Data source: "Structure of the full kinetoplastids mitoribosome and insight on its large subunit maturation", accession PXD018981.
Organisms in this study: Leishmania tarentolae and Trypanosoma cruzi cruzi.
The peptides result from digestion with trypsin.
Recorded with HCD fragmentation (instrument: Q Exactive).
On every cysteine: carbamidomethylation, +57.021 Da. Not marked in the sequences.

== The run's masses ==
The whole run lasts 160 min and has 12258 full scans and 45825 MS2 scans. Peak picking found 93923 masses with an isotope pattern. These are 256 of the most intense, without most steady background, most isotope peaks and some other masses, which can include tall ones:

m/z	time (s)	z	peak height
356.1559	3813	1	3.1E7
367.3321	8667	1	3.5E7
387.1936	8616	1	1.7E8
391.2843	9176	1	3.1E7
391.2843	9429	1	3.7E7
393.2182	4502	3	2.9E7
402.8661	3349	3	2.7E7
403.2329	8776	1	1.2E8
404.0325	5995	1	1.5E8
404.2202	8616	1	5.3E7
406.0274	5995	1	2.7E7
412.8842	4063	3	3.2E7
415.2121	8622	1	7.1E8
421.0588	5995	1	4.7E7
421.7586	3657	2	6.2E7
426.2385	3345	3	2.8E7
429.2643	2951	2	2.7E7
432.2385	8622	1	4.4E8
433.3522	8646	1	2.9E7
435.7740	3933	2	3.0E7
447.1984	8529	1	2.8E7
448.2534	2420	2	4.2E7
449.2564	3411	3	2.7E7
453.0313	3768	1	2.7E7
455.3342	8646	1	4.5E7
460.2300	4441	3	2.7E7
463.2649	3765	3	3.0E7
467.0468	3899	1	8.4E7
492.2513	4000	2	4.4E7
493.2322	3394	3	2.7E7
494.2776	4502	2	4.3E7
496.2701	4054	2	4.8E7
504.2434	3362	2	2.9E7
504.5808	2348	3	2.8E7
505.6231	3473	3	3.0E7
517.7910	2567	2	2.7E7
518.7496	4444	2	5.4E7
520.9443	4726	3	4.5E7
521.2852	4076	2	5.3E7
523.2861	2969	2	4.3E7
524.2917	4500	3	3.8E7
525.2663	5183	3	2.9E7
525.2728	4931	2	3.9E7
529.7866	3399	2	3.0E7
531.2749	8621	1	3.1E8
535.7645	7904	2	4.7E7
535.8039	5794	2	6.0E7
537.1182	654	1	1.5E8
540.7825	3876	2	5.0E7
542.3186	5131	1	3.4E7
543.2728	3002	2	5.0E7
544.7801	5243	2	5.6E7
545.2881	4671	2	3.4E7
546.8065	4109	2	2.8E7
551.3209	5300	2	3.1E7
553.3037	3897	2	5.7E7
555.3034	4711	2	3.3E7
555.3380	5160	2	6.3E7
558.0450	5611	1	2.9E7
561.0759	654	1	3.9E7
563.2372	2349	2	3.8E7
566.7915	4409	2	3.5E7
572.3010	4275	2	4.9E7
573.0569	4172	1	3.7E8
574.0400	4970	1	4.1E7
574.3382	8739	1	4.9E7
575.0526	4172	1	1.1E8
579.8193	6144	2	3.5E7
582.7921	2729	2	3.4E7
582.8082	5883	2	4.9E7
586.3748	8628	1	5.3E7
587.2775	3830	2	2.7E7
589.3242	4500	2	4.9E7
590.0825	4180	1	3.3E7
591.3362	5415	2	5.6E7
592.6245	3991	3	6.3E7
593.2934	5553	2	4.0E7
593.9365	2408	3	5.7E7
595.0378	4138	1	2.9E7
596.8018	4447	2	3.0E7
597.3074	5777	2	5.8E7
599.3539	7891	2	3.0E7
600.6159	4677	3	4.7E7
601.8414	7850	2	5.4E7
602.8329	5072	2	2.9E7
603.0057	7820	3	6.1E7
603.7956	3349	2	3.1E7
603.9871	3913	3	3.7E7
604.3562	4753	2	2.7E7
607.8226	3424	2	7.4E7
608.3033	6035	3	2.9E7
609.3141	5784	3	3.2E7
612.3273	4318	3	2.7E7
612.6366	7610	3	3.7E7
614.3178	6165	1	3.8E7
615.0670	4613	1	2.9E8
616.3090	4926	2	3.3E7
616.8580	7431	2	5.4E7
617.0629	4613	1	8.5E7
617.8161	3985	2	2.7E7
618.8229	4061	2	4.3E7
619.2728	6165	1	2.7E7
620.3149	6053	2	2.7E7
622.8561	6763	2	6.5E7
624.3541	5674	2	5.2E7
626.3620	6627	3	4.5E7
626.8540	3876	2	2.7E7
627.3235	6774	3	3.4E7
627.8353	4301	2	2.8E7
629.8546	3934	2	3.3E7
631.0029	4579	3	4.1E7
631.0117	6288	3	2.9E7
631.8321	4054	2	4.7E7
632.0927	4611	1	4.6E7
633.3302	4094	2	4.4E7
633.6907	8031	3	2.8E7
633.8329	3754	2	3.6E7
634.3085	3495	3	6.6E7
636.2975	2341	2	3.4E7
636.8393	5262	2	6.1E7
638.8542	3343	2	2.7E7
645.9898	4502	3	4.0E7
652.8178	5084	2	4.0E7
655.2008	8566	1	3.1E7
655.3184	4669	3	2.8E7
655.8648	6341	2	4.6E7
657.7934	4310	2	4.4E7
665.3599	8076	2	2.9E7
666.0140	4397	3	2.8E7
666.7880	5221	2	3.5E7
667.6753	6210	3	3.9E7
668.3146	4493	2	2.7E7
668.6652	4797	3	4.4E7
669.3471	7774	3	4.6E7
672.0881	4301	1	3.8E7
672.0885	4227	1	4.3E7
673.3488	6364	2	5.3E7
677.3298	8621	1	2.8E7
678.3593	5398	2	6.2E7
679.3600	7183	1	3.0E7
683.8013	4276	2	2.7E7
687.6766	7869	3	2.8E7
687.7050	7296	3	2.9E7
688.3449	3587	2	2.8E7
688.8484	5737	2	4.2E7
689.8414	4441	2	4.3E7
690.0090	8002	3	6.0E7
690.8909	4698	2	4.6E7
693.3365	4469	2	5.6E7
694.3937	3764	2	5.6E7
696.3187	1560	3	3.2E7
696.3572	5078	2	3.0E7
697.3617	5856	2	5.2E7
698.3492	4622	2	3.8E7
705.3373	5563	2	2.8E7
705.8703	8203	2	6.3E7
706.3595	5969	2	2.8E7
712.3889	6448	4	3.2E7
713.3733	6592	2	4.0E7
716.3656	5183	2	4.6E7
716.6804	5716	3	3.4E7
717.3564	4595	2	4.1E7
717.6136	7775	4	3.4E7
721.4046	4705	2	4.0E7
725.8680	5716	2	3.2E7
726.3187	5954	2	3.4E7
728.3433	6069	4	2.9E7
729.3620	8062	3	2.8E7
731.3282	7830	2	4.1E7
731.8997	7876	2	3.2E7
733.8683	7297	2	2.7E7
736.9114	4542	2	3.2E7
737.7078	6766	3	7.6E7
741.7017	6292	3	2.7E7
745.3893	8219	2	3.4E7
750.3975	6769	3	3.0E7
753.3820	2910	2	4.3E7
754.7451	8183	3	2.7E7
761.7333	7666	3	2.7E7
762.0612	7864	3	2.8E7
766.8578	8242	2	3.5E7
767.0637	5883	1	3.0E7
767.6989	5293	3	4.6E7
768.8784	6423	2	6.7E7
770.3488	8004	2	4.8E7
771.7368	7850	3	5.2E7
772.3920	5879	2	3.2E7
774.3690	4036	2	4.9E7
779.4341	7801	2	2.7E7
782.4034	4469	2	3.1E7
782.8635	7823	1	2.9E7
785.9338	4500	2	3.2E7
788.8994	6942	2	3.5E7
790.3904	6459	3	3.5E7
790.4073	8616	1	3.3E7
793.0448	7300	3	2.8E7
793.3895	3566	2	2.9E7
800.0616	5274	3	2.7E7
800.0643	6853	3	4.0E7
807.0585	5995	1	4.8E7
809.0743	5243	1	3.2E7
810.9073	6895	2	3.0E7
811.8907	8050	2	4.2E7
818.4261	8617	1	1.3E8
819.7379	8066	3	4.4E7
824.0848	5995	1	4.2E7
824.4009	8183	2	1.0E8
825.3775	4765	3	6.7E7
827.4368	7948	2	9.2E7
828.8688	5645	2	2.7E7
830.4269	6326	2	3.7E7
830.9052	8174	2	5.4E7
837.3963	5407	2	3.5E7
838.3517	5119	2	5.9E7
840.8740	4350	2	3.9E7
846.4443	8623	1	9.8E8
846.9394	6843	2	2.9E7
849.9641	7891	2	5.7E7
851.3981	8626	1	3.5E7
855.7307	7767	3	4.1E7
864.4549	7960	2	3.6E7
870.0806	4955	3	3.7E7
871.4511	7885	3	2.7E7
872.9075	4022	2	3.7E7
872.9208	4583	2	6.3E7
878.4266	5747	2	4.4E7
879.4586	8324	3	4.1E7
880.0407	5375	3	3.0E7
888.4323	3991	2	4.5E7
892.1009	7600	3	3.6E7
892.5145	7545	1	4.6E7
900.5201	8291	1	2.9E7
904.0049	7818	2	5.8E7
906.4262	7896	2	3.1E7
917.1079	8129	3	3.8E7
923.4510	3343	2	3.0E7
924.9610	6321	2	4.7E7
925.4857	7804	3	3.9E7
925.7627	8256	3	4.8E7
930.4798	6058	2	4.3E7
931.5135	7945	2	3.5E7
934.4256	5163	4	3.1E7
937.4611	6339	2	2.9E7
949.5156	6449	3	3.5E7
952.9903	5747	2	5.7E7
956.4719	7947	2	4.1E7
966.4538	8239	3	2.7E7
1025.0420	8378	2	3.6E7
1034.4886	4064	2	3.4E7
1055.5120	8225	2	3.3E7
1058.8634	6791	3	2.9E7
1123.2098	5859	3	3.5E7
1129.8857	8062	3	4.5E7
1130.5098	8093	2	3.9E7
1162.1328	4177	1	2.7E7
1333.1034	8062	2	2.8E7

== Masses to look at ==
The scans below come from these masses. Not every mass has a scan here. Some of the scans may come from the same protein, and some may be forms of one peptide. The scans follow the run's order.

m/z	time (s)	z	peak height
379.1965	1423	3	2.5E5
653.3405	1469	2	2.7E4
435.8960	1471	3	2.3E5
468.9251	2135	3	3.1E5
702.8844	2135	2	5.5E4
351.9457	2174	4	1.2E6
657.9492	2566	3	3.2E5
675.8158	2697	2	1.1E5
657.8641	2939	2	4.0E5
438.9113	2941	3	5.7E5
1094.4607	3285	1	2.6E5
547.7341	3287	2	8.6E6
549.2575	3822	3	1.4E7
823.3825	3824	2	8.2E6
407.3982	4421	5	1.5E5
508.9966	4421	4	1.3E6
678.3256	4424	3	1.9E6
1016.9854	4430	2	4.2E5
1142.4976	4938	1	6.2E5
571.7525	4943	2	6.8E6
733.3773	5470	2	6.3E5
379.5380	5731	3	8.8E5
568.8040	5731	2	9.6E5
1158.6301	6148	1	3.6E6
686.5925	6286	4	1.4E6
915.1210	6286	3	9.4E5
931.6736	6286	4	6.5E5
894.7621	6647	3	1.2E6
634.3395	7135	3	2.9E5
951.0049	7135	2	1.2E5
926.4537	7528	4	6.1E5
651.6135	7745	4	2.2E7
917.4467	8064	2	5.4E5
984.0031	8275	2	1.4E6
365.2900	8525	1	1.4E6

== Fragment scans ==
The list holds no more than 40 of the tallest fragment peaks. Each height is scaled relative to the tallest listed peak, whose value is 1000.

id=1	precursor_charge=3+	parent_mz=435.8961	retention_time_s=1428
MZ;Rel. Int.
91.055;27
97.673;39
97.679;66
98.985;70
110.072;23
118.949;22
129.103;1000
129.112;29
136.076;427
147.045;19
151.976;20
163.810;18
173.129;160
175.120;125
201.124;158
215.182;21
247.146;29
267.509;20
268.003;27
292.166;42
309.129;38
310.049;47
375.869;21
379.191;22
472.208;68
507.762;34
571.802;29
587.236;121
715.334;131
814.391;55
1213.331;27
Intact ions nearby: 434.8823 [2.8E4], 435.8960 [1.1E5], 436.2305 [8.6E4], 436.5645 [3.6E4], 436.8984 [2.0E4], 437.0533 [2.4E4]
Best hit: YKSLVKDCHR
Certainty: 99%
Close rivals: -
Peak assignments: 175.120 -> y1, 472.208 -> y3, 587.236 -> y4, 715.334 -> y5, 814.391 -> y6, 507.762 -> y8++, 571.802 -> y9++, 292.166 -> b2, 379.191 -> b3, 110.072 -> immonium H, 129.112 -> immonium R, 136.076 -> immonium Y

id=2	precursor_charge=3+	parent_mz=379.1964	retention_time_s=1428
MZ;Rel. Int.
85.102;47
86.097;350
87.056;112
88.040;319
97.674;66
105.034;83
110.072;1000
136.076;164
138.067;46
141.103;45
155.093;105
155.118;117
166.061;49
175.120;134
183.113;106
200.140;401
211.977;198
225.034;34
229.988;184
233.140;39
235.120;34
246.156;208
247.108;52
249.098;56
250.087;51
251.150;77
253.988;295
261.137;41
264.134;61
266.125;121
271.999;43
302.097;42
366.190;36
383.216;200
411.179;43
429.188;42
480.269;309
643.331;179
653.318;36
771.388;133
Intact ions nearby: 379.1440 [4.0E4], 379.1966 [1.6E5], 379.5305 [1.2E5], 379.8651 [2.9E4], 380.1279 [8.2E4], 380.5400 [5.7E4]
Best hit: NLHQYPHAR
Certainty: 99%
Close rivals: -
Peak assignments: 175.120 -> y1, 246.156 -> y2, 383.216 -> y3, 480.269 -> y4, 643.331 -> y5, 771.388 -> y6, 366.190 -> y3-NH3, 87.056 -> a1, 200.140 -> a2, 235.120 -> int PH, 251.150 -> int LH, 266.125 -> int HQ, 429.188 -> int HQY, 86.097 -> immonium L/I, 110.072 -> immonium H, 136.076 -> immonium Y

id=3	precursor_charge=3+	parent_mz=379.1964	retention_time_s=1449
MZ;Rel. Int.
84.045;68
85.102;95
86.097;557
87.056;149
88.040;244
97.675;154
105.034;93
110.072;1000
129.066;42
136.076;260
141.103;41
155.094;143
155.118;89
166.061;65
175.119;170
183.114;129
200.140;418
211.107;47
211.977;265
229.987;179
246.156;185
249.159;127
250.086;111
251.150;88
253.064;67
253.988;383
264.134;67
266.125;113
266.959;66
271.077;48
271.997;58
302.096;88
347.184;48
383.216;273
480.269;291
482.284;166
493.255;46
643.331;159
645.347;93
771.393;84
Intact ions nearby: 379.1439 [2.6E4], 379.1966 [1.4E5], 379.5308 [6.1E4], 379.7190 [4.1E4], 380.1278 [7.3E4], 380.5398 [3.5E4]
Same precursor as scan 2 and at about the same time. Recurring here: scan 2's y1, y2, y3, y4, y5 and y6.
Best hit: NLHQYPHAR
Certainty: 99%
Close rivals: -
Peak assignments: 175.119 -> y1, 246.156 -> y2, 383.216 -> y3, 480.269 -> y4, 643.331 -> y5, 771.393 -> y6, 493.255 -> b4, 211.107 -> b2-NH3, 347.184 -> b3-H2O, 87.056 -> a1, 200.140 -> a2, 251.150 -> int LH, 266.125 -> int HQ, 84.045 -> immonium Q-NH3, 86.097 -> immonium L/I, 110.072 -> immonium H, 136.076 -> immonium Y

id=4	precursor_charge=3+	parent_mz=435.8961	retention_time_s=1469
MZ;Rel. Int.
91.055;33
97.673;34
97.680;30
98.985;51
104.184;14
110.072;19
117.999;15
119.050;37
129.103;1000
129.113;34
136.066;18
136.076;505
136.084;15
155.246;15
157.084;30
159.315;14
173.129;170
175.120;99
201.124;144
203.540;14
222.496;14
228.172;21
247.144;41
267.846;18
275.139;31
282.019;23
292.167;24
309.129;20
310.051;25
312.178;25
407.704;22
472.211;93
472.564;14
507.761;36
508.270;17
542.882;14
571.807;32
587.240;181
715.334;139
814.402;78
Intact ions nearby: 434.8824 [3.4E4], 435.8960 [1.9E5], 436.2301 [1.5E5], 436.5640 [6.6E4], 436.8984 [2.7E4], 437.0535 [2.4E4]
Same precursor as scan 1. Recurring here: that scan's b2, y1, y3, y4, y5, y6, y8++ and y9++.
Best hit: YKSLVKDCHR
Certainty: 99%
Close rivals: -
Peak assignments: 175.120 -> y1, 312.178 -> y2, 472.211 -> y3, 587.240 -> y4, 715.334 -> y5, 814.402 -> y6, 407.704 -> y6++, 507.761 -> y8++, 571.807 -> y9++, 292.167 -> b2, 275.139 -> b2-NH3, 173.129 -> int SL-CO, 201.124 -> int SL, 228.172 -> int VK, 110.072 -> immonium H, 129.113 -> immonium R, 136.076 -> immonium Y

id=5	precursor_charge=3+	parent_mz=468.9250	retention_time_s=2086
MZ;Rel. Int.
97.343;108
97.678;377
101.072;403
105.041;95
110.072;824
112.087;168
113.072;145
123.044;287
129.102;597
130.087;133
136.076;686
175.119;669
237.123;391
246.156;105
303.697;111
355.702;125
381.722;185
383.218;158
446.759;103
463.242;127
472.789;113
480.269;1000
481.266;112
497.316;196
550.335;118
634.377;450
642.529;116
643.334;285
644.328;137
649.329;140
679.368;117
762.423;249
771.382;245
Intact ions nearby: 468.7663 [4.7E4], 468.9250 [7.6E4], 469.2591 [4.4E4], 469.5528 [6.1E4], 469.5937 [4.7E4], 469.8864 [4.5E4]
Relative to scan 2, the neutral mass is about 269.19 Da heavier. Recurring here: scan 2's y1, y2, y3, y4, y5 and y6.
Best hit: LRNLHQYPHAR
Certainty: 99%
Close rivals: -
Peak assignments: 175.119 -> y1, 246.156 -> y2, 383.218 -> y3, 480.269 -> y4, 643.334 -> y5, 771.382 -> y6, 497.316 -> b4, 634.377 -> b5, 762.423 -> b6, 381.722 -> b6++, 463.242 -> precursor-NH3+++, 101.072 -> immonium Q, 110.072 -> immonium H, 112.087 -> immonium R-NH3, 136.076 -> immonium Y

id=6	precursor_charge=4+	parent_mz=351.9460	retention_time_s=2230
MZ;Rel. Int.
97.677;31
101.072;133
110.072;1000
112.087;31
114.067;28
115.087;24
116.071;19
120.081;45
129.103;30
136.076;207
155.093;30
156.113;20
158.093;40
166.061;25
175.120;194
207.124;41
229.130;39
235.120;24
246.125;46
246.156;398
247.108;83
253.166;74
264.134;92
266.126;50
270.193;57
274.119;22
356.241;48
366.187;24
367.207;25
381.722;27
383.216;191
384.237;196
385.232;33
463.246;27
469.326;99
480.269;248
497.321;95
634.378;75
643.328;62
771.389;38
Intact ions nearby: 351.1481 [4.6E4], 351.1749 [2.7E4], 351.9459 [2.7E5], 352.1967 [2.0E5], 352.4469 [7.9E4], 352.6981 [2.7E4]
The same neutral mass as scan 5, at another charge, but 2 min later. Recurring here: that scan's b5, b6++, y1, y2, y3, y4, y5 and y6.
Best hit: LRNLHQYPHAR
Certainty: 99%
Close rivals: -
Peak assignments: 175.120 -> y1, 246.156 -> y2, 383.216 -> y3, 480.269 -> y4, 643.328 -> y5, 771.389 -> y6, 270.193 -> b2, 384.237 -> b3, 497.321 -> b4, 634.378 -> b5, 381.722 -> b6++, 158.093 -> y1-NH3, 229.130 -> y2-NH3, 366.187 -> y3-NH3, 253.166 -> b2-NH3, 367.207 -> b3-NH3, 356.241 -> a3, 469.326 -> a4, 207.124 -> int PH-CO, 235.120 -> int PH, 266.126 -> int HQ, 101.072 -> immonium Q, 110.072 -> immonium H, 112.087 -> immonium R-NH3, 136.076 -> immonium Y

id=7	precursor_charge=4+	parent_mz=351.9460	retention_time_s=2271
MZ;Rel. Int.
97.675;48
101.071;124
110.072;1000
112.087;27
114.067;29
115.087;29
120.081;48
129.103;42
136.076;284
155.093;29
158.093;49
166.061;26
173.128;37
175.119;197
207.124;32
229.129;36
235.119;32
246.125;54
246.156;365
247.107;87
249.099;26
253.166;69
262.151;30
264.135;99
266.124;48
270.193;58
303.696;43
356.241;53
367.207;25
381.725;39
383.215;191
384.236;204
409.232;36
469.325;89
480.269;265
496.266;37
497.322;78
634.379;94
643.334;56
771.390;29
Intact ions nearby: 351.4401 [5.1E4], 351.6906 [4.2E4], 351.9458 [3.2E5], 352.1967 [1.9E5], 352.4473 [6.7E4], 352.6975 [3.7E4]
Same precursor as scan 6. Shared peaks include scan 6's b5, b6++, y1, y2, y3, y4, y5 and y6.
Best hit: LRNLHQYPHAR
Certainty: 99%
Close rivals: -
Peak assignments: 175.119 -> y1, 246.156 -> y2, 383.215 -> y3, 480.269 -> y4, 643.334 -> y5, 771.390 -> y6, 270.193 -> b2, 384.236 -> b3, 497.322 -> b4, 634.379 -> b5, 381.725 -> b6++, 158.093 -> y1-NH3, 229.129 -> y2-NH3, 253.166 -> b2-NH3, 367.207 -> b3-NH3, 356.241 -> a3, 469.325 -> a4, 207.124 -> int PH-CO, 235.119 -> int PH, 266.124 -> int HQ, 101.071 -> immonium Q, 110.072 -> immonium H, 112.087 -> immonium R-NH3, 136.076 -> immonium Y

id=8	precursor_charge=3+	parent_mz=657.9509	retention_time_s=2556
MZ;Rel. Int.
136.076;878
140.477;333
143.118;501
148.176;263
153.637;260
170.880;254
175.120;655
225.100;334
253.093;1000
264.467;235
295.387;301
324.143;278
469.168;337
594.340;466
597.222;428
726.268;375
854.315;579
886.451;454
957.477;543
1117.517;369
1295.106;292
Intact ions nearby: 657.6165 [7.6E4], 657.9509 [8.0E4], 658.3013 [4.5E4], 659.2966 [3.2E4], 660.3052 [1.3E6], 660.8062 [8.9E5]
Best hit: unassigned

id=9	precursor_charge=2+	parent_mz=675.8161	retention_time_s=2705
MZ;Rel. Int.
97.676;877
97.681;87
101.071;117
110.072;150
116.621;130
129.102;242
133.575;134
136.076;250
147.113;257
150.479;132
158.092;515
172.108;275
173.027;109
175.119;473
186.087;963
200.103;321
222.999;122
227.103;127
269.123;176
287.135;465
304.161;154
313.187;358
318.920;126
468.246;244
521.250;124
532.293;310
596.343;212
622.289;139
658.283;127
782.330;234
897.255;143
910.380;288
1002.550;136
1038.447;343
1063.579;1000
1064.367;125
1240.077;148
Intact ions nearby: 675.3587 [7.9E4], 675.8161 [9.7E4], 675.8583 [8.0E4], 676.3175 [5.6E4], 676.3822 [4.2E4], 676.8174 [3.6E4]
Best hit: QAIQQCTAGMSR
Certainty: 99%
Close rivals: -
Peak assignments: 175.119 -> y1, 521.250 -> y5, 622.289 -> y6, 782.330 -> y7, 910.380 -> y8, 1038.447 -> y9, 200.103 -> b2, 313.187 -> b3, 158.092 -> y1-NH3, 101.071 -> a1, 172.108 -> a2
Apparently also in the isolation window: NATPEQIKSAYK (2+, m/z 675.36): 147.113 -> y1, 186.087 -> b2, 287.135 -> b3, 468.246 -> y4, 596.343 -> y5, 1063.579 -> y9

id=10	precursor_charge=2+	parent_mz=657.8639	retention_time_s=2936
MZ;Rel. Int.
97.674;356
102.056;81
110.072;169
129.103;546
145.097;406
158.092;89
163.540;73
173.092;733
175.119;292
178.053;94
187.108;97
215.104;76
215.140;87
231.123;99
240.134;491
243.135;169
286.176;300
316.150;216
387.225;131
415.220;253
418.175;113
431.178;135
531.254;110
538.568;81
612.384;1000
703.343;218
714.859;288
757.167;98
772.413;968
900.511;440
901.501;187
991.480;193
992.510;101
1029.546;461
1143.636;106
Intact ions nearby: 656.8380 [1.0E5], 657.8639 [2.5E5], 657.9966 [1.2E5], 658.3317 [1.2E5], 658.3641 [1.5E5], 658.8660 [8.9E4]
Best hit: TAIEKCPGVIAR
Certainty: 99%
Close rivals: -
Peak assignments: 175.119 -> y1, 612.384 -> y6, 772.413 -> y7, 900.511 -> y8, 1029.546 -> y9, 173.092 -> b2, 286.176 -> b3, 415.220 -> b4, 703.343 -> b6, 158.092 -> y1-NH3, 145.097 -> a2, 387.225 -> a4, 215.140 -> int IE-CO, 243.135 -> int IE, 418.175 -> int EKC, 102.056 -> immonium E

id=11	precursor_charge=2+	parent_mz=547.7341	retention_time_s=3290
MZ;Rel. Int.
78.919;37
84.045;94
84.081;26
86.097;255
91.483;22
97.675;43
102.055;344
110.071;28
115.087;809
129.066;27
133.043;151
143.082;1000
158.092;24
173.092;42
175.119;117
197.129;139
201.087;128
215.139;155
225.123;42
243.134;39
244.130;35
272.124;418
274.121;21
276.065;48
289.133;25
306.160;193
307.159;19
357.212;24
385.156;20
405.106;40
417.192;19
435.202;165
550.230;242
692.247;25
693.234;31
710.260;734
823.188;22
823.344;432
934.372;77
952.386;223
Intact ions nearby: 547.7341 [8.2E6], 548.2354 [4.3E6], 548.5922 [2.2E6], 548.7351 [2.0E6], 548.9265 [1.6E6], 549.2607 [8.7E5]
Best hit: AAEICDEMR
Certainty: 99%
Close rivals: -
Peak assignments: 175.119 -> y1, 306.160 -> y2, 435.202 -> y3, 550.230 -> y4, 710.260 -> y5, 823.344 -> y6, 952.386 -> y7, 143.082 -> b2, 272.124 -> b3, 158.092 -> y1-NH3, 289.133 -> y2-NH3, 417.192 -> y3-H2O, 692.247 -> y5-H2O, 693.234 -> y5-NH3, 934.372 -> y7-H2O, 115.087 -> a2, 244.130 -> a3, 173.092 -> int AE-CO, 201.087 -> int AE, 215.139 -> int EI-CO, 225.123 -> int EI-H2O, 243.134 -> int EI, 274.121 -> int IC, 276.065 -> int CD, 405.106 -> int CDE, 84.045 -> immonium E-H2O, 86.097 -> immonium L/I, 102.055 -> immonium E, 133.043 -> immonium C(cam)

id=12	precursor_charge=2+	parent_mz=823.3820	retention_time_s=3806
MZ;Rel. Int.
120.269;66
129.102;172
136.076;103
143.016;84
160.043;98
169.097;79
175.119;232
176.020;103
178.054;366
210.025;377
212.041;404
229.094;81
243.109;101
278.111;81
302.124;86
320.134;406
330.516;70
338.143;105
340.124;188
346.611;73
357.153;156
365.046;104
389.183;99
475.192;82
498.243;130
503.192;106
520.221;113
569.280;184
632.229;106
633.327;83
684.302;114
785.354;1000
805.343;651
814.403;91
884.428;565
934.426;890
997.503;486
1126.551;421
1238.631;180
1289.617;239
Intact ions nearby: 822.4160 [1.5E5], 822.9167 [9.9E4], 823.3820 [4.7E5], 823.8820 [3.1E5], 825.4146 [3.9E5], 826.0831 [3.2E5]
Best hit: AGNNYELVSEAGHER
Certainty: 99%
Close rivals: -
Peak assignments: 175.119 -> y1, 498.243 -> y4, 569.280 -> y5, 785.354 -> y7, 884.428 -> y8, 997.503 -> y9, 1126.551 -> y10, 1289.617 -> y11, 243.109 -> b3, 357.153 -> b4, 520.221 -> b5, 340.124 -> b4-NH3, 503.192 -> b5-NH3, 632.229 -> b6-NH3, 229.094 -> int NN, 136.076 -> immonium Y

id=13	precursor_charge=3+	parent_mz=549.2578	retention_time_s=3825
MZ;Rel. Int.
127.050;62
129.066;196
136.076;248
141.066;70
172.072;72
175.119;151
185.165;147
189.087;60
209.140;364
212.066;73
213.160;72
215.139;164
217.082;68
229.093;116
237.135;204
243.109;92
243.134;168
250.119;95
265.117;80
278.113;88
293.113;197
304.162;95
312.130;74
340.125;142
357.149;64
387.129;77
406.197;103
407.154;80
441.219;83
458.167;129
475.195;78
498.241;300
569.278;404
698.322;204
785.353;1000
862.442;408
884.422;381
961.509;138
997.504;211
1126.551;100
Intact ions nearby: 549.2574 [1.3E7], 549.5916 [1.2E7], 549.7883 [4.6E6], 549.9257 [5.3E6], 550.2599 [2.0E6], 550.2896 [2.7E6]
Same neutral mass as scan 12, at another charge and at about the same time. The peaks in common include that scan's b4, y1, y4, y5, y7, y8, y9 and y10.
Best hit: AGNNYELVSEAGHER
Certainty: 99%
Close rivals: -
Peak assignments: 175.119 -> y1, 304.162 -> y2, 441.219 -> y3, 498.241 -> y4, 569.278 -> y5, 698.322 -> y6, 785.353 -> y7, 884.422 -> y8, 997.504 -> y9, 1126.551 -> y10, 129.066 -> b2, 243.109 -> b3, 357.149 -> b4, 340.125 -> b4-NH3, 172.072 -> int GN, 185.165 -> int LV-CO, 189.087 -> int SE-CO, 213.160 -> int LV, 215.139 -> int EL-CO, 217.082 -> int SE, 229.093 -> int NN, 243.134 -> int EL, 250.119 -> int NY-CO, 265.117 -> int YE-CO, 278.113 -> int NY, 293.113 -> int YE, 406.197 -> int YEL, 407.154 -> int NYE, 136.076 -> immonium Y

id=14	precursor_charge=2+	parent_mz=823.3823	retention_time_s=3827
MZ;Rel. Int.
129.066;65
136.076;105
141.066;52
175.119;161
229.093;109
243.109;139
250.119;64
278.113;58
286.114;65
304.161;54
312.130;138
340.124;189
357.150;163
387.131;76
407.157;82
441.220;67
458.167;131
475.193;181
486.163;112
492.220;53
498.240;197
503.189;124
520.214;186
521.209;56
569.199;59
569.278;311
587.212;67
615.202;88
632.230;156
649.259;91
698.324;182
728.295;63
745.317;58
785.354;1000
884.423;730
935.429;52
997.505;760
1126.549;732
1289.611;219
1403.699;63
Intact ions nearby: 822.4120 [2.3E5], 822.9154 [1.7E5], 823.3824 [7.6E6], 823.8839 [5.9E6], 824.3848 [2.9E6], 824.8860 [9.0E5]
Same precursor as scan 12 and at about the same time. The peaks in common include scan 12's y1, y4, y5, y7, y8, y9, y10 and y11.
Best hit: AGNNYELVSEAGHER
Certainty: 99%
Close rivals: -
Peak assignments: 175.119 -> y1, 304.161 -> y2, 441.220 -> y3, 498.240 -> y4, 569.278 -> y5, 698.324 -> y6, 785.354 -> y7, 884.423 -> y8, 997.505 -> y9, 1126.549 -> y10, 1289.611 -> y11, 129.066 -> b2, 243.109 -> b3, 357.150 -> b4, 520.214 -> b5, 649.259 -> b6, 340.124 -> b4-NH3, 503.189 -> b5-NH3, 632.230 -> b6-NH3, 745.317 -> b7-NH3, 492.220 -> a5, 229.093 -> int NN, 250.119 -> int NY-CO, 278.113 -> int NY, 286.114 -> int GNN, 407.157 -> int NYE, 136.076 -> immonium Y

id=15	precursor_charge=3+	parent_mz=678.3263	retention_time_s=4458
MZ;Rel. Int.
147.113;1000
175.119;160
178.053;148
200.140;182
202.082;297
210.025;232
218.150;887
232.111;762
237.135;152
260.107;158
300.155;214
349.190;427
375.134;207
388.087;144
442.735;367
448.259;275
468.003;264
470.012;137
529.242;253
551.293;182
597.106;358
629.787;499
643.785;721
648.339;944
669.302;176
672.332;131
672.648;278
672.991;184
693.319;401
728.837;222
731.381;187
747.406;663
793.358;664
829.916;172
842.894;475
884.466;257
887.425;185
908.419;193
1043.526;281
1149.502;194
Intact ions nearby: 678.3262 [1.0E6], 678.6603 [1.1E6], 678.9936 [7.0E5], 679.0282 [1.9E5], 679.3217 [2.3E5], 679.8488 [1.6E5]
Best hit: CVDKREEMTHVAEVMAK
Certainty: 99%
Close rivals: -
Peak assignments: 147.113 -> y1, 218.150 -> y2, 349.190 -> y3, 448.259 -> y4, 648.339 -> y6, 747.406 -> y7, 884.466 -> y8, 442.735 -> y8++, 829.916 -> y14++, 260.107 -> b2, 375.134 -> b3, 1149.502 -> b9, 643.785 -> b10++, 693.319 -> b11++, 728.837 -> b12++, 793.358 -> b13++, 842.894 -> b14++, 908.419 -> b15++, 200.140 -> y2-H2O, 232.111 -> a2, 672.648 -> precursor-NH3+++, 237.135 -> int HV, 300.155 -> int VAE

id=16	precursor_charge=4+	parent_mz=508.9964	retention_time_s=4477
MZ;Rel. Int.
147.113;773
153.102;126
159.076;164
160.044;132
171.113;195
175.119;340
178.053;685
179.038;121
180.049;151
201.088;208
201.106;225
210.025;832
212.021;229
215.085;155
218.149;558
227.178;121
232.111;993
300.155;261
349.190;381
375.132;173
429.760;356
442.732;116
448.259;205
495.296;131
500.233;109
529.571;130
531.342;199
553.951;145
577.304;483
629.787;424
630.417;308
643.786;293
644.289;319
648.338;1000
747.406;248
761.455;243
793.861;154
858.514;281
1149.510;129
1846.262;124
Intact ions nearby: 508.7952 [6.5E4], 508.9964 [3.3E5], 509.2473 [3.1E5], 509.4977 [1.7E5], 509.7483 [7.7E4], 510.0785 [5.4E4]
Same neutral mass as scan 15, at another charge and at about the same time. Shared peaks include that scan's b10++, y1, y2, y3, y4, y6, y7 and y8++.
Best hit: CVDKREEMTHVAEVMAK
Certainty: 99%
Close rivals: -
Peak assignments: 147.113 -> y1, 218.149 -> y2, 349.190 -> y3, 448.259 -> y4, 577.304 -> y5, 648.338 -> y6, 747.406 -> y7, 442.732 -> y8++, 375.132 -> b3, 1149.510 -> b9, 643.786 -> b10++, 232.111 -> a2, 171.113 -> int VA, 201.088 -> int AE, 300.155 -> int VAE, 644.289 -> b10++ 13C

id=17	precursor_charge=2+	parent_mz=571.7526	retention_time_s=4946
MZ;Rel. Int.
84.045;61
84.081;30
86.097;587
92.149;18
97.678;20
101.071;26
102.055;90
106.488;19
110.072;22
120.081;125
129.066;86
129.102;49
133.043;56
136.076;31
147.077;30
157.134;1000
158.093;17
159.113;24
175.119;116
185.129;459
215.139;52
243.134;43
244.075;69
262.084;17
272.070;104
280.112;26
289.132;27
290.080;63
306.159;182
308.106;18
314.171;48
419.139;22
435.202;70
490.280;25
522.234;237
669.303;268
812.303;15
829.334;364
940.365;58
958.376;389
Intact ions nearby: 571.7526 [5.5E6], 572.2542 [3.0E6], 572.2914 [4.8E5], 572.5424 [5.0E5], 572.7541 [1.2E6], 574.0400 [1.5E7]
Best hit: ALECFSEMR
Certainty: 99%
Close rivals: -
Peak assignments: 175.119 -> y1, 306.159 -> y2, 435.202 -> y3, 522.234 -> y4, 669.303 -> y5, 829.334 -> y6, 958.376 -> y7, 185.129 -> b2, 314.171 -> b3, 158.093 -> y1-NH3, 289.132 -> y2-NH3, 812.303 -> y6-NH3, 940.365 -> y7-H2O, 157.134 -> a2, 215.139 -> int LE-CO, 243.134 -> int LE, 262.084 -> int EC-CO, 272.070 -> int EC-H2O, 280.112 -> int CF-CO, 290.080 -> int EC, 308.106 -> int CF, 84.045 -> immonium E-H2O, 86.097 -> immonium L/I, 102.055 -> immonium E, 120.081 -> immonium F, 133.043 -> immonium C(cam)

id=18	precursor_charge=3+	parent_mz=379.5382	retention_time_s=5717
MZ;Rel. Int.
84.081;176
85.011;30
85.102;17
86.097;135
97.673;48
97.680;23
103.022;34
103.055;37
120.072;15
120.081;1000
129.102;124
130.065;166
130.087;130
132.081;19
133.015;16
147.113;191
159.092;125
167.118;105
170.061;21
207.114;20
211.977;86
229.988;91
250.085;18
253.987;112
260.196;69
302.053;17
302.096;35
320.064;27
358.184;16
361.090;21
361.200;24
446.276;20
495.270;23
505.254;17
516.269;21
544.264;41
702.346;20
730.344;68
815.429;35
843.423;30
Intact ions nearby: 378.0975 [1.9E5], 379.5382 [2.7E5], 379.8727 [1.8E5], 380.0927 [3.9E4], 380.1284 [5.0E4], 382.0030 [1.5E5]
Best hit: FSRNWWLK
Certainty: 99%
Close rivals: -
Peak assignments: 147.113 -> y1, 260.196 -> y2, 446.276 -> y3, 495.270 -> y7++, 505.254 -> b4, 129.102 -> y1-H2O, 130.087 -> y1-NH3, 207.114 -> a2, 358.184 -> int SRN, 544.264 -> int SRNW, 84.081 -> immonium K-NH3, 86.097 -> immonium L/I, 120.081 -> immonium F, 159.092 -> immonium W

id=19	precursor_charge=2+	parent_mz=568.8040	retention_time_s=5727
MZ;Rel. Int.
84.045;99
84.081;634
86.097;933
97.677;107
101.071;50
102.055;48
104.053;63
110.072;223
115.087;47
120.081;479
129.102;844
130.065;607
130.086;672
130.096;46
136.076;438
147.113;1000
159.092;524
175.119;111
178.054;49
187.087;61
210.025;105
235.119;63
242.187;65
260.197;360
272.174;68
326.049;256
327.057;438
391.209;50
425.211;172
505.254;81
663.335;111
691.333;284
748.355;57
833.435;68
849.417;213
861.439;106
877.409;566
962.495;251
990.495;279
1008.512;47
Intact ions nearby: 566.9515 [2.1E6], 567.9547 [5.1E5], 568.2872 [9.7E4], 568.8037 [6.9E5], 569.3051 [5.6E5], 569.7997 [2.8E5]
Same neutral mass as scan 18, at another charge and at about the same time. Shared peaks include that scan's b4, y1 and y2.
Best hit: FSRNWWLK
Certainty: 98%
Close rivals: -
Peak assignments: 147.113 -> y1, 260.197 -> y2, 391.209 -> b3, 505.254 -> b4, 691.333 -> b5, 877.409 -> b6, 990.495 -> b7, 129.102 -> y1-H2O, 130.086 -> y1-NH3, 242.187 -> y2-H2O, 663.335 -> a5, 849.417 -> a6, 962.495 -> a7, 84.081 -> immonium K-NH3, 86.097 -> immonium L/I, 120.081 -> immonium F, 159.092 -> immonium W

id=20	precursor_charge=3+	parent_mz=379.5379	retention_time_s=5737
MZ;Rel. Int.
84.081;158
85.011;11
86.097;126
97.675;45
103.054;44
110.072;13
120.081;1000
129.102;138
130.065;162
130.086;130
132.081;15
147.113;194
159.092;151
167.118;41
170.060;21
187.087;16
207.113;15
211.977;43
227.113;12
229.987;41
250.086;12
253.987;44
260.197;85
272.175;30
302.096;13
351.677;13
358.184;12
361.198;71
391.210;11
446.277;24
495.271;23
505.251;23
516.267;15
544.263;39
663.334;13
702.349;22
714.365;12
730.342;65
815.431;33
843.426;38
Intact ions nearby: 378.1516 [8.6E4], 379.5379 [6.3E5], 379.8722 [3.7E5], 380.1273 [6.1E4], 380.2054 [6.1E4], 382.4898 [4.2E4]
Same precursor as scan 18 and at about the same time. The peaks in common include scan 18's b4, y1, y2, y3 and y7++.
Best hit: FSRNWWLK
Certainty: 99%
Close rivals: -
Peak assignments: 147.113 -> y1, 260.197 -> y2, 446.277 -> y3, 495.271 -> y7++, 391.210 -> b3, 505.251 -> b4, 129.102 -> y1-H2O, 130.086 -> y1-NH3, 207.113 -> a2, 358.184 -> int SRN, 544.263 -> int SRNW, 84.081 -> immonium K-NH3, 86.097 -> immonium L/I, 120.081 -> immonium F, 159.092 -> immonium W

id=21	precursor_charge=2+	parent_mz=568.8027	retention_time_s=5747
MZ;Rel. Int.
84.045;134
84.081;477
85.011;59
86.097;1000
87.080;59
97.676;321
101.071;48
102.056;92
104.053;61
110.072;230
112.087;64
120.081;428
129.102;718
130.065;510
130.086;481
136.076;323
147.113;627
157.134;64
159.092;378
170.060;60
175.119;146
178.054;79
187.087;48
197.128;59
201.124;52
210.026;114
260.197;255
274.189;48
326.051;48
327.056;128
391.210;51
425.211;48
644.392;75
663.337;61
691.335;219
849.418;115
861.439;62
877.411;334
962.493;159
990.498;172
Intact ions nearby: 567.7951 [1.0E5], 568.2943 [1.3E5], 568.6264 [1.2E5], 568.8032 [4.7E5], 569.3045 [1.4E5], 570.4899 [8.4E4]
The same neutral mass as scan 20, in a different charge state and at about the same time. Recurring here: scan 20's b3, y1 and y2.
Best hit: FSRNWWLK
Certainty: 95%
Close rivals: -
Peak assignments: 147.113 -> y1, 260.197 -> y2, 391.210 -> b3, 691.335 -> b5, 877.411 -> b6, 990.498 -> b7, 129.102 -> y1-H2O, 130.086 -> y1-NH3, 663.337 -> a5, 849.418 -> a6, 84.081 -> immonium K-NH3, 86.097 -> immonium L/I, 112.087 -> immonium R-NH3, 120.081 -> immonium F, 159.092 -> immonium W

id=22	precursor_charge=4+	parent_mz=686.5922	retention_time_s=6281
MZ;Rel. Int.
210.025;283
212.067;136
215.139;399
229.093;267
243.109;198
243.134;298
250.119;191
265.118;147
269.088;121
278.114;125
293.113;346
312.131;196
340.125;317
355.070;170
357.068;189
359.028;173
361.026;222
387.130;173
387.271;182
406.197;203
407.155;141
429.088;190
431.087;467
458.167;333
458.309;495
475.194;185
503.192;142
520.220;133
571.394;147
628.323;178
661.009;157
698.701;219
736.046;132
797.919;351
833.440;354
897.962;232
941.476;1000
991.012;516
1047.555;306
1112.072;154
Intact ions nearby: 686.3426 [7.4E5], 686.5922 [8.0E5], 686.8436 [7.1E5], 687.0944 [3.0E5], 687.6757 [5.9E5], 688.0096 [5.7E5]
Best hit: AGNNYELVSEAGHEREATENLAVLR selected as M+1
Certainty: 90%
Close rivals: -
Peak assignments: 387.271 -> y3, 458.309 -> y4, 571.394 -> y5, 797.919 -> y14++, 833.440 -> y15++, 897.962 -> y16++, 941.476 -> y17++, 991.012 -> y18++, 661.009 -> y18+++, 1047.555 -> y19++, 698.701 -> y19+++, 1112.072 -> y20++, 243.109 -> b3, 520.220 -> b5, 340.125 -> b4-NH3, 503.192 -> b5-NH3, 215.139 -> int EL-CO, 229.093 -> int NN, 243.134 -> int EL, 250.119 -> int NY-CO, 265.118 -> int YE-CO, 278.114 -> int NY, 293.113 -> int YE, 406.197 -> int YEL, 407.155 -> int NYE

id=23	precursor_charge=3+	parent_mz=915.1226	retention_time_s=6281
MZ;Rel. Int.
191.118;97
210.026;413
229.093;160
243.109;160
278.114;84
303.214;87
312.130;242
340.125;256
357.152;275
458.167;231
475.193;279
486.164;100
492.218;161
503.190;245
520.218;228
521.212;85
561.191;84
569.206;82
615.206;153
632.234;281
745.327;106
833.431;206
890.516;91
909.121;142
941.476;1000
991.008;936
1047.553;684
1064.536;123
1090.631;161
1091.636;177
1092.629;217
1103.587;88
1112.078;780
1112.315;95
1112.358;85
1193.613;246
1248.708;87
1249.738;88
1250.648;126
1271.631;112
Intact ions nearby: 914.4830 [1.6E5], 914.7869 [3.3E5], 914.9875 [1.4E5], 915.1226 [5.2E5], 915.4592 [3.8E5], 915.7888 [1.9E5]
Best hit: AGNNYELVSEAGHEREATENLAVLR selected as M+1
Certainty: 90%
Close rivals: -
Peak assignments: 833.431 -> y15++, 941.476 -> y17++, 991.008 -> y18++, 1047.553 -> y19++, 1112.078 -> y20++, 1193.613 -> y21++, 1250.648 -> y22++, 243.109 -> b3, 357.152 -> b4, 520.218 -> b5, 340.125 -> b4-NH3, 503.190 -> b5-NH3, 632.234 -> b6-NH3, 745.327 -> b7-NH3, 492.218 -> a5, 909.121 -> precursor-NH3+++, 229.093 -> int NN, 278.114 -> int NY

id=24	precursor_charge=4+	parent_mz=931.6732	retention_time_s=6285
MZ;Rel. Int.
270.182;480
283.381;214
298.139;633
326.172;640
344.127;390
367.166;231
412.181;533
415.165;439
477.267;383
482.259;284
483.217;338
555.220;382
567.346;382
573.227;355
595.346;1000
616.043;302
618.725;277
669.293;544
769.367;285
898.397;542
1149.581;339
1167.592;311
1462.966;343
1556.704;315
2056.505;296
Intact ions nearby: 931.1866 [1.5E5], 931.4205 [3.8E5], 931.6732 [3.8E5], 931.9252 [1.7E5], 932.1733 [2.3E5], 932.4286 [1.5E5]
Best hit: not identified

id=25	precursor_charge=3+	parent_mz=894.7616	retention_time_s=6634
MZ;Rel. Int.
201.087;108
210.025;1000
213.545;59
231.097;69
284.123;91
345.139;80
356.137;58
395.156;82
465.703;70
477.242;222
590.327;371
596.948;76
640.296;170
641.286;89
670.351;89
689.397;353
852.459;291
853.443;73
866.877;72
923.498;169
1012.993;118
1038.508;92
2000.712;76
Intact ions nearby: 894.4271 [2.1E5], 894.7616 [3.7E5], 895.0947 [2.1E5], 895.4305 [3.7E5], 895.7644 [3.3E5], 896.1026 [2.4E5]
Best hit: EATENLAVLRDDSDNDAYVLSTNR selected as M+1
Certainty: 90%
Close rivals: -
Peak assignments: 477.242 -> y4, 590.327 -> y5, 689.397 -> y6, 852.459 -> y7, 923.498 -> y8, 201.087 -> b2, 284.123 -> b3-H2O, 640.296 -> b6-H2O, 641.286 -> b6-NH3, 231.097 -> int TE, 345.139 -> int TEN

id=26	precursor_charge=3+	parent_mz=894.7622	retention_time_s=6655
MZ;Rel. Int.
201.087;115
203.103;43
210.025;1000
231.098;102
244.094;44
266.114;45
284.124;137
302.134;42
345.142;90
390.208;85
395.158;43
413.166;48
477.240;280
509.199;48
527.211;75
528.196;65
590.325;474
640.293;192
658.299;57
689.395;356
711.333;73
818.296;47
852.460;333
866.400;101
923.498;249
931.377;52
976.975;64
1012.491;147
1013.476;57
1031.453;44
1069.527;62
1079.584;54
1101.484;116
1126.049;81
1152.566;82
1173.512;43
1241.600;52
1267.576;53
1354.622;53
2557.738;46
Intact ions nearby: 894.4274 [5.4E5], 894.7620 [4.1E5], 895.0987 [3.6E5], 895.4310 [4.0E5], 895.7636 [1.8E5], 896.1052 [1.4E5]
Best hit: EATENLAVLRDDSDNDAYVLSTNR selected as M+1
Certainty: 99%
Close rivals: -
Peak assignments: 390.208 -> y3, 477.240 -> y4, 590.325 -> y5, 689.395 -> y6, 852.460 -> y7, 923.498 -> y8, 1152.566 -> y10, 1267.576 -> y11, 1354.622 -> y12, 976.975 -> y17++, 1012.491 -> y18++, 1126.049 -> y20++, 201.087 -> b2, 302.134 -> b3, 658.299 -> b6, 284.124 -> b3-H2O, 413.166 -> b4-H2O, 527.211 -> b5-H2O, 528.196 -> b5-NH3, 640.293 -> b6-H2O, 711.333 -> b7-H2O, 1079.584 -> b10-H2O, 203.103 -> int TE-CO, 231.098 -> int TE, 244.094 -> int EN, 345.142 -> int TEN

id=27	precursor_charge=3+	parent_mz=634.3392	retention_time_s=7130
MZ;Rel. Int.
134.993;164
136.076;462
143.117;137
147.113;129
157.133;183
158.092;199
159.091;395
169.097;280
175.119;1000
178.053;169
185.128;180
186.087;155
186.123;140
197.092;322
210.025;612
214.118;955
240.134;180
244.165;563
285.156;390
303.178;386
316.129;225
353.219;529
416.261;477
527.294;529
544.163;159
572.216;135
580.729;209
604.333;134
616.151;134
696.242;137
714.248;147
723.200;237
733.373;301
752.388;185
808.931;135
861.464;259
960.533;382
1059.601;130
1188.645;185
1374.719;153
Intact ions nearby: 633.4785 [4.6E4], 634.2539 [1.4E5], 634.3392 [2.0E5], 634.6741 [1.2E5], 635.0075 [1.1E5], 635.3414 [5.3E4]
Best hit: VNALEWEVVKEATTSPK
Certainty: 99%
Close rivals: -
Peak assignments: 147.113 -> y1, 244.165 -> y2, 604.333 -> y6, 733.373 -> y7, 861.464 -> y8, 960.533 -> y9, 1059.601 -> y10, 1188.645 -> y11, 1374.719 -> y12, 752.388 -> y13++, 808.931 -> y14++, 214.118 -> b2, 285.156 -> b3, 197.092 -> b2-NH3, 186.123 -> a2, 157.133 -> int AL-CO, 158.092 -> int NA-CO, 185.128 -> int AL, 186.087 -> int NA, 316.129 -> int EW, 159.091 -> immonium W

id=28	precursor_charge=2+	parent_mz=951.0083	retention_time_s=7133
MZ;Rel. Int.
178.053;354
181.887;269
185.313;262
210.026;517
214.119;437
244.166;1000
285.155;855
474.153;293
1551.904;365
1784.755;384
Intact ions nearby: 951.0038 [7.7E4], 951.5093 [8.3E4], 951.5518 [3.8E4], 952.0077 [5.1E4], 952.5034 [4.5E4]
The same neutral mass as scan 27, at another charge and at about the same time. The peaks in common include scan 27's b2, b3 and y2.
Best hit: VNALEWEVVKEATTSPK
Certainty: 60%
Close rivals: -
Peak assignments: 244.166 -> y2, 214.119 -> b2, 285.155 -> b3

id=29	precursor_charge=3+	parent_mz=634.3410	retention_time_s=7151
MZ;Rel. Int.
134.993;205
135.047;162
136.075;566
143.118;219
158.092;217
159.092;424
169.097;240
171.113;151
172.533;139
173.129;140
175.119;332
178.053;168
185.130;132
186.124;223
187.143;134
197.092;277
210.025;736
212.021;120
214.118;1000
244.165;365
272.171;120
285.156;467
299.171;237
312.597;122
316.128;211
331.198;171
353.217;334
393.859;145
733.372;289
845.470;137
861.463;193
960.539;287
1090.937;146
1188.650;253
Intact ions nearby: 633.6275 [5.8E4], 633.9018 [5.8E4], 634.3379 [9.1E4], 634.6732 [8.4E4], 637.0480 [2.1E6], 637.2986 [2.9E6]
The same precursor as scan 27 and at about the same time. Recurring here: scan 27's b2, b3, y2, y7, y8, y9 and y11.
Best hit: VNALEWEVVKEATTSPK
Certainty: 99%
Close rivals: -
Peak assignments: 244.165 -> y2, 331.198 -> y3, 733.372 -> y7, 861.463 -> y8, 960.539 -> y9, 1188.650 -> y11, 214.118 -> b2, 285.156 -> b3, 197.092 -> b2-NH3, 186.124 -> a2, 185.130 -> int AL, 299.171 -> int NAL, 316.128 -> int EW, 159.092 -> immonium W

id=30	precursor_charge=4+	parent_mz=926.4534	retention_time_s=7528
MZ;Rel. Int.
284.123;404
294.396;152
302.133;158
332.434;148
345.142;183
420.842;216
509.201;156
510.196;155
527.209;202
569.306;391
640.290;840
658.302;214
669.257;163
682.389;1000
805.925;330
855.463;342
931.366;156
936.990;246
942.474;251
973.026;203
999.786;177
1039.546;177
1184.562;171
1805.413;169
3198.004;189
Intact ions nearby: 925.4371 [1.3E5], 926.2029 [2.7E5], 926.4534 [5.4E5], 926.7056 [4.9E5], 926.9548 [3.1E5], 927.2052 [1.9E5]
Best hit: EATENLAVLRDDSDNDAYVLSTNRLEDLPPAER selected as M+1
Certainty: 90%
Close rivals: -
Peak assignments: 569.306 -> y5, 682.389 -> y6, 1039.546 -> y9, 805.925 -> y14++, 855.463 -> y15++, 936.990 -> y16++, 302.133 -> b3, 658.302 -> b6, 284.123 -> b3-H2O, 527.209 -> b5-H2O, 640.290 -> b6-H2O, 345.142 -> int TEN

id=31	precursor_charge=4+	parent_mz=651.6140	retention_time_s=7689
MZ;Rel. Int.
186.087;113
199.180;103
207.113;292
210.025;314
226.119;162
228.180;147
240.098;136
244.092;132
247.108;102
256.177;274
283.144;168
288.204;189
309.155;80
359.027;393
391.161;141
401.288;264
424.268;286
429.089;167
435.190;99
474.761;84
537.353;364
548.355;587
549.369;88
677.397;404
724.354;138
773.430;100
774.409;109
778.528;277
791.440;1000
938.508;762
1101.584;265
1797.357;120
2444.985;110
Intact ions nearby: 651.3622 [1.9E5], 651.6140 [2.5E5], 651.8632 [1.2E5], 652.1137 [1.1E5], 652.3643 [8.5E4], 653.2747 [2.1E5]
Best hit: none found
Seems to contain ions of: RVPALLKPQQGGQQYFNEFLIR (4+, m/z 651.36): 256.177 -> b2, 288.204 -> y2, 401.288 -> y3, 424.268 -> b4, 537.353 -> b5, 548.355 -> y4, 677.397 -> y5, 778.528 -> b7, 791.440 -> y6, 938.508 -> y7

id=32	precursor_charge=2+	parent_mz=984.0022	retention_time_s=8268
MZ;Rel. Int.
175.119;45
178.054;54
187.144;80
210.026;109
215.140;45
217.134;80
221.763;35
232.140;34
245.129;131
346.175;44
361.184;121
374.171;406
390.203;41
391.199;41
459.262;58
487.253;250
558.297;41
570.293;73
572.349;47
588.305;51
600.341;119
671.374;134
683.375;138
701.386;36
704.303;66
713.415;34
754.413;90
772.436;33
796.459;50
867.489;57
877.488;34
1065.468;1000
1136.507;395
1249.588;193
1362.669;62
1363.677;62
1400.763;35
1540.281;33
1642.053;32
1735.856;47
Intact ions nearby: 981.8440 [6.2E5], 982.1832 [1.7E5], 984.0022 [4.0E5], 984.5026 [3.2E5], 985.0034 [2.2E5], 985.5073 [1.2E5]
Best hit: no confident match

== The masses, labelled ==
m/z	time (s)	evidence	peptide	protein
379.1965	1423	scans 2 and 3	NLHQYPHAR	Uncharacterized protein (A0A640L1K6)
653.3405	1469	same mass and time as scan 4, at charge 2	YKSLVKDCHR	Uncharacterized protein (A0A640L1K6)
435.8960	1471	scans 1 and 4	YKSLVKDCHR	Uncharacterized protein (A0A640L1K6)
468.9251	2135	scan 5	LRNLHQYPHAR	Uncharacterized protein (A0A640L1K6)
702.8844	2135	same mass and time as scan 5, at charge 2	LRNLHQYPHAR	Uncharacterized protein (A0A640L1K6)
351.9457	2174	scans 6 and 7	LRNLHQYPHAR	Uncharacterized protein (A0A640L1K6)
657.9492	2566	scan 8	unlabelled	-
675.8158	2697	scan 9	QAIQQCTAGMSR	Pre-mRNA-splicing factor Syf1-like N-terminal HAT-repeats domain-containing protein (A0A640KGK2)
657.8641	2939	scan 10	TAIEKCPGVIAR	Ribosomal protein l7/l12-like protein (A0A640KPU9)
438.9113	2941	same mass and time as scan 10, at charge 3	TAIEKCPGVIAR	Ribosomal protein l7/l12-like protein (A0A640KPU9)
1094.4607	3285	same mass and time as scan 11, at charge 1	AAEICDEMR	Uncharacterized protein (A0A640L1K6)
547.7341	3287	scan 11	AAEICDEMR	Uncharacterized protein (A0A640L1K6)
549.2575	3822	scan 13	AGNNYELVSEAGHER	Uncharacterized protein (A0A640L1K6)
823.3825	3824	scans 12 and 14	AGNNYELVSEAGHER	Uncharacterized protein (A0A640L1K6)
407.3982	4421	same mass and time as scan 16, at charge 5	CVDKREEMTHVAEVMAK	Uncharacterized protein (A0A640L1K6)
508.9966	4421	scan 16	CVDKREEMTHVAEVMAK	Uncharacterized protein (A0A640L1K6)
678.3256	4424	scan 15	CVDKREEMTHVAEVMAK	Uncharacterized protein (A0A640L1K6)
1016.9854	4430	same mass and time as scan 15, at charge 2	CVDKREEMTHVAEVMAK	Uncharacterized protein (A0A640L1K6)
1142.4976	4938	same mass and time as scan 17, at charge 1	ALECFSEMR	Uncharacterized protein (A0A640L1K6)
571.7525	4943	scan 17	ALECFSEMR	Uncharacterized protein (A0A640L1K6)
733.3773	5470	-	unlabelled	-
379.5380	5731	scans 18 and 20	FSRNWWLK	Uncharacterized protein (A0A640L1K6)
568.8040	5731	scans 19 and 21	FSRNWWLK	Uncharacterized protein (A0A640L1K6)
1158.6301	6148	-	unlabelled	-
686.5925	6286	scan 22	AGNNYELVSEAGHEREATENLAVLR selected as M+1	Uncharacterized protein (A0A640L1K6)
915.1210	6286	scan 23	AGNNYELVSEAGHEREATENLAVLR selected as M+1	Uncharacterized protein (A0A640L1K6)
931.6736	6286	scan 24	unlabelled	-
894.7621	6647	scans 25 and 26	EATENLAVLRDDSDNDAYVLSTNR selected as M+1	Uncharacterized protein (A0A640L1K6)
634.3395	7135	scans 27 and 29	VNALEWEVVKEATTSPK	Pre-mRNA-splicing factor Syf1-like N-terminal HAT-repeats domain-containing protein (A0A640KGK2)
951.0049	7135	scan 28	VNALEWEVVKEATTSPK (uncertain)	Pre-mRNA-splicing factor Syf1-like N-terminal HAT-repeats domain-containing protein (A0A640KGK2), if the peptide is right
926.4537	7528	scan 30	EATENLAVLRDDSDNDAYVLSTNRLEDLPPAER selected as M+1	Uncharacterized protein (A0A640L1K6)
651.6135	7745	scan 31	unlabelled	-
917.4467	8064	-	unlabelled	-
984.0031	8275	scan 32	unlabelled	-
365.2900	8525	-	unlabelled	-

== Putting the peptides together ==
- Scans 1, 2, 3, 4, 5, 6, 7, 11, 12, 13, 14, 15, 16, 17, 18, 19, 20, 21, 22, 23, 25, 26 and 30: 11 peptides of Uncharacterized protein (LtaPh_3658400, A0A640L1K6). These scans cover residues 42-118, 148-156 and 203-228 of its 322 residues.
- Scans 9, 27 and 29: 2 peptides of Pre-mRNA-splicing factor Syf1-like N-terminal HAT-repeats domain-containing protein (LtaPh_2319600, A0A640KGK2). These scans cover residues 7-23 and 400-411 of its 794 residues. Scan 28 may belong here too.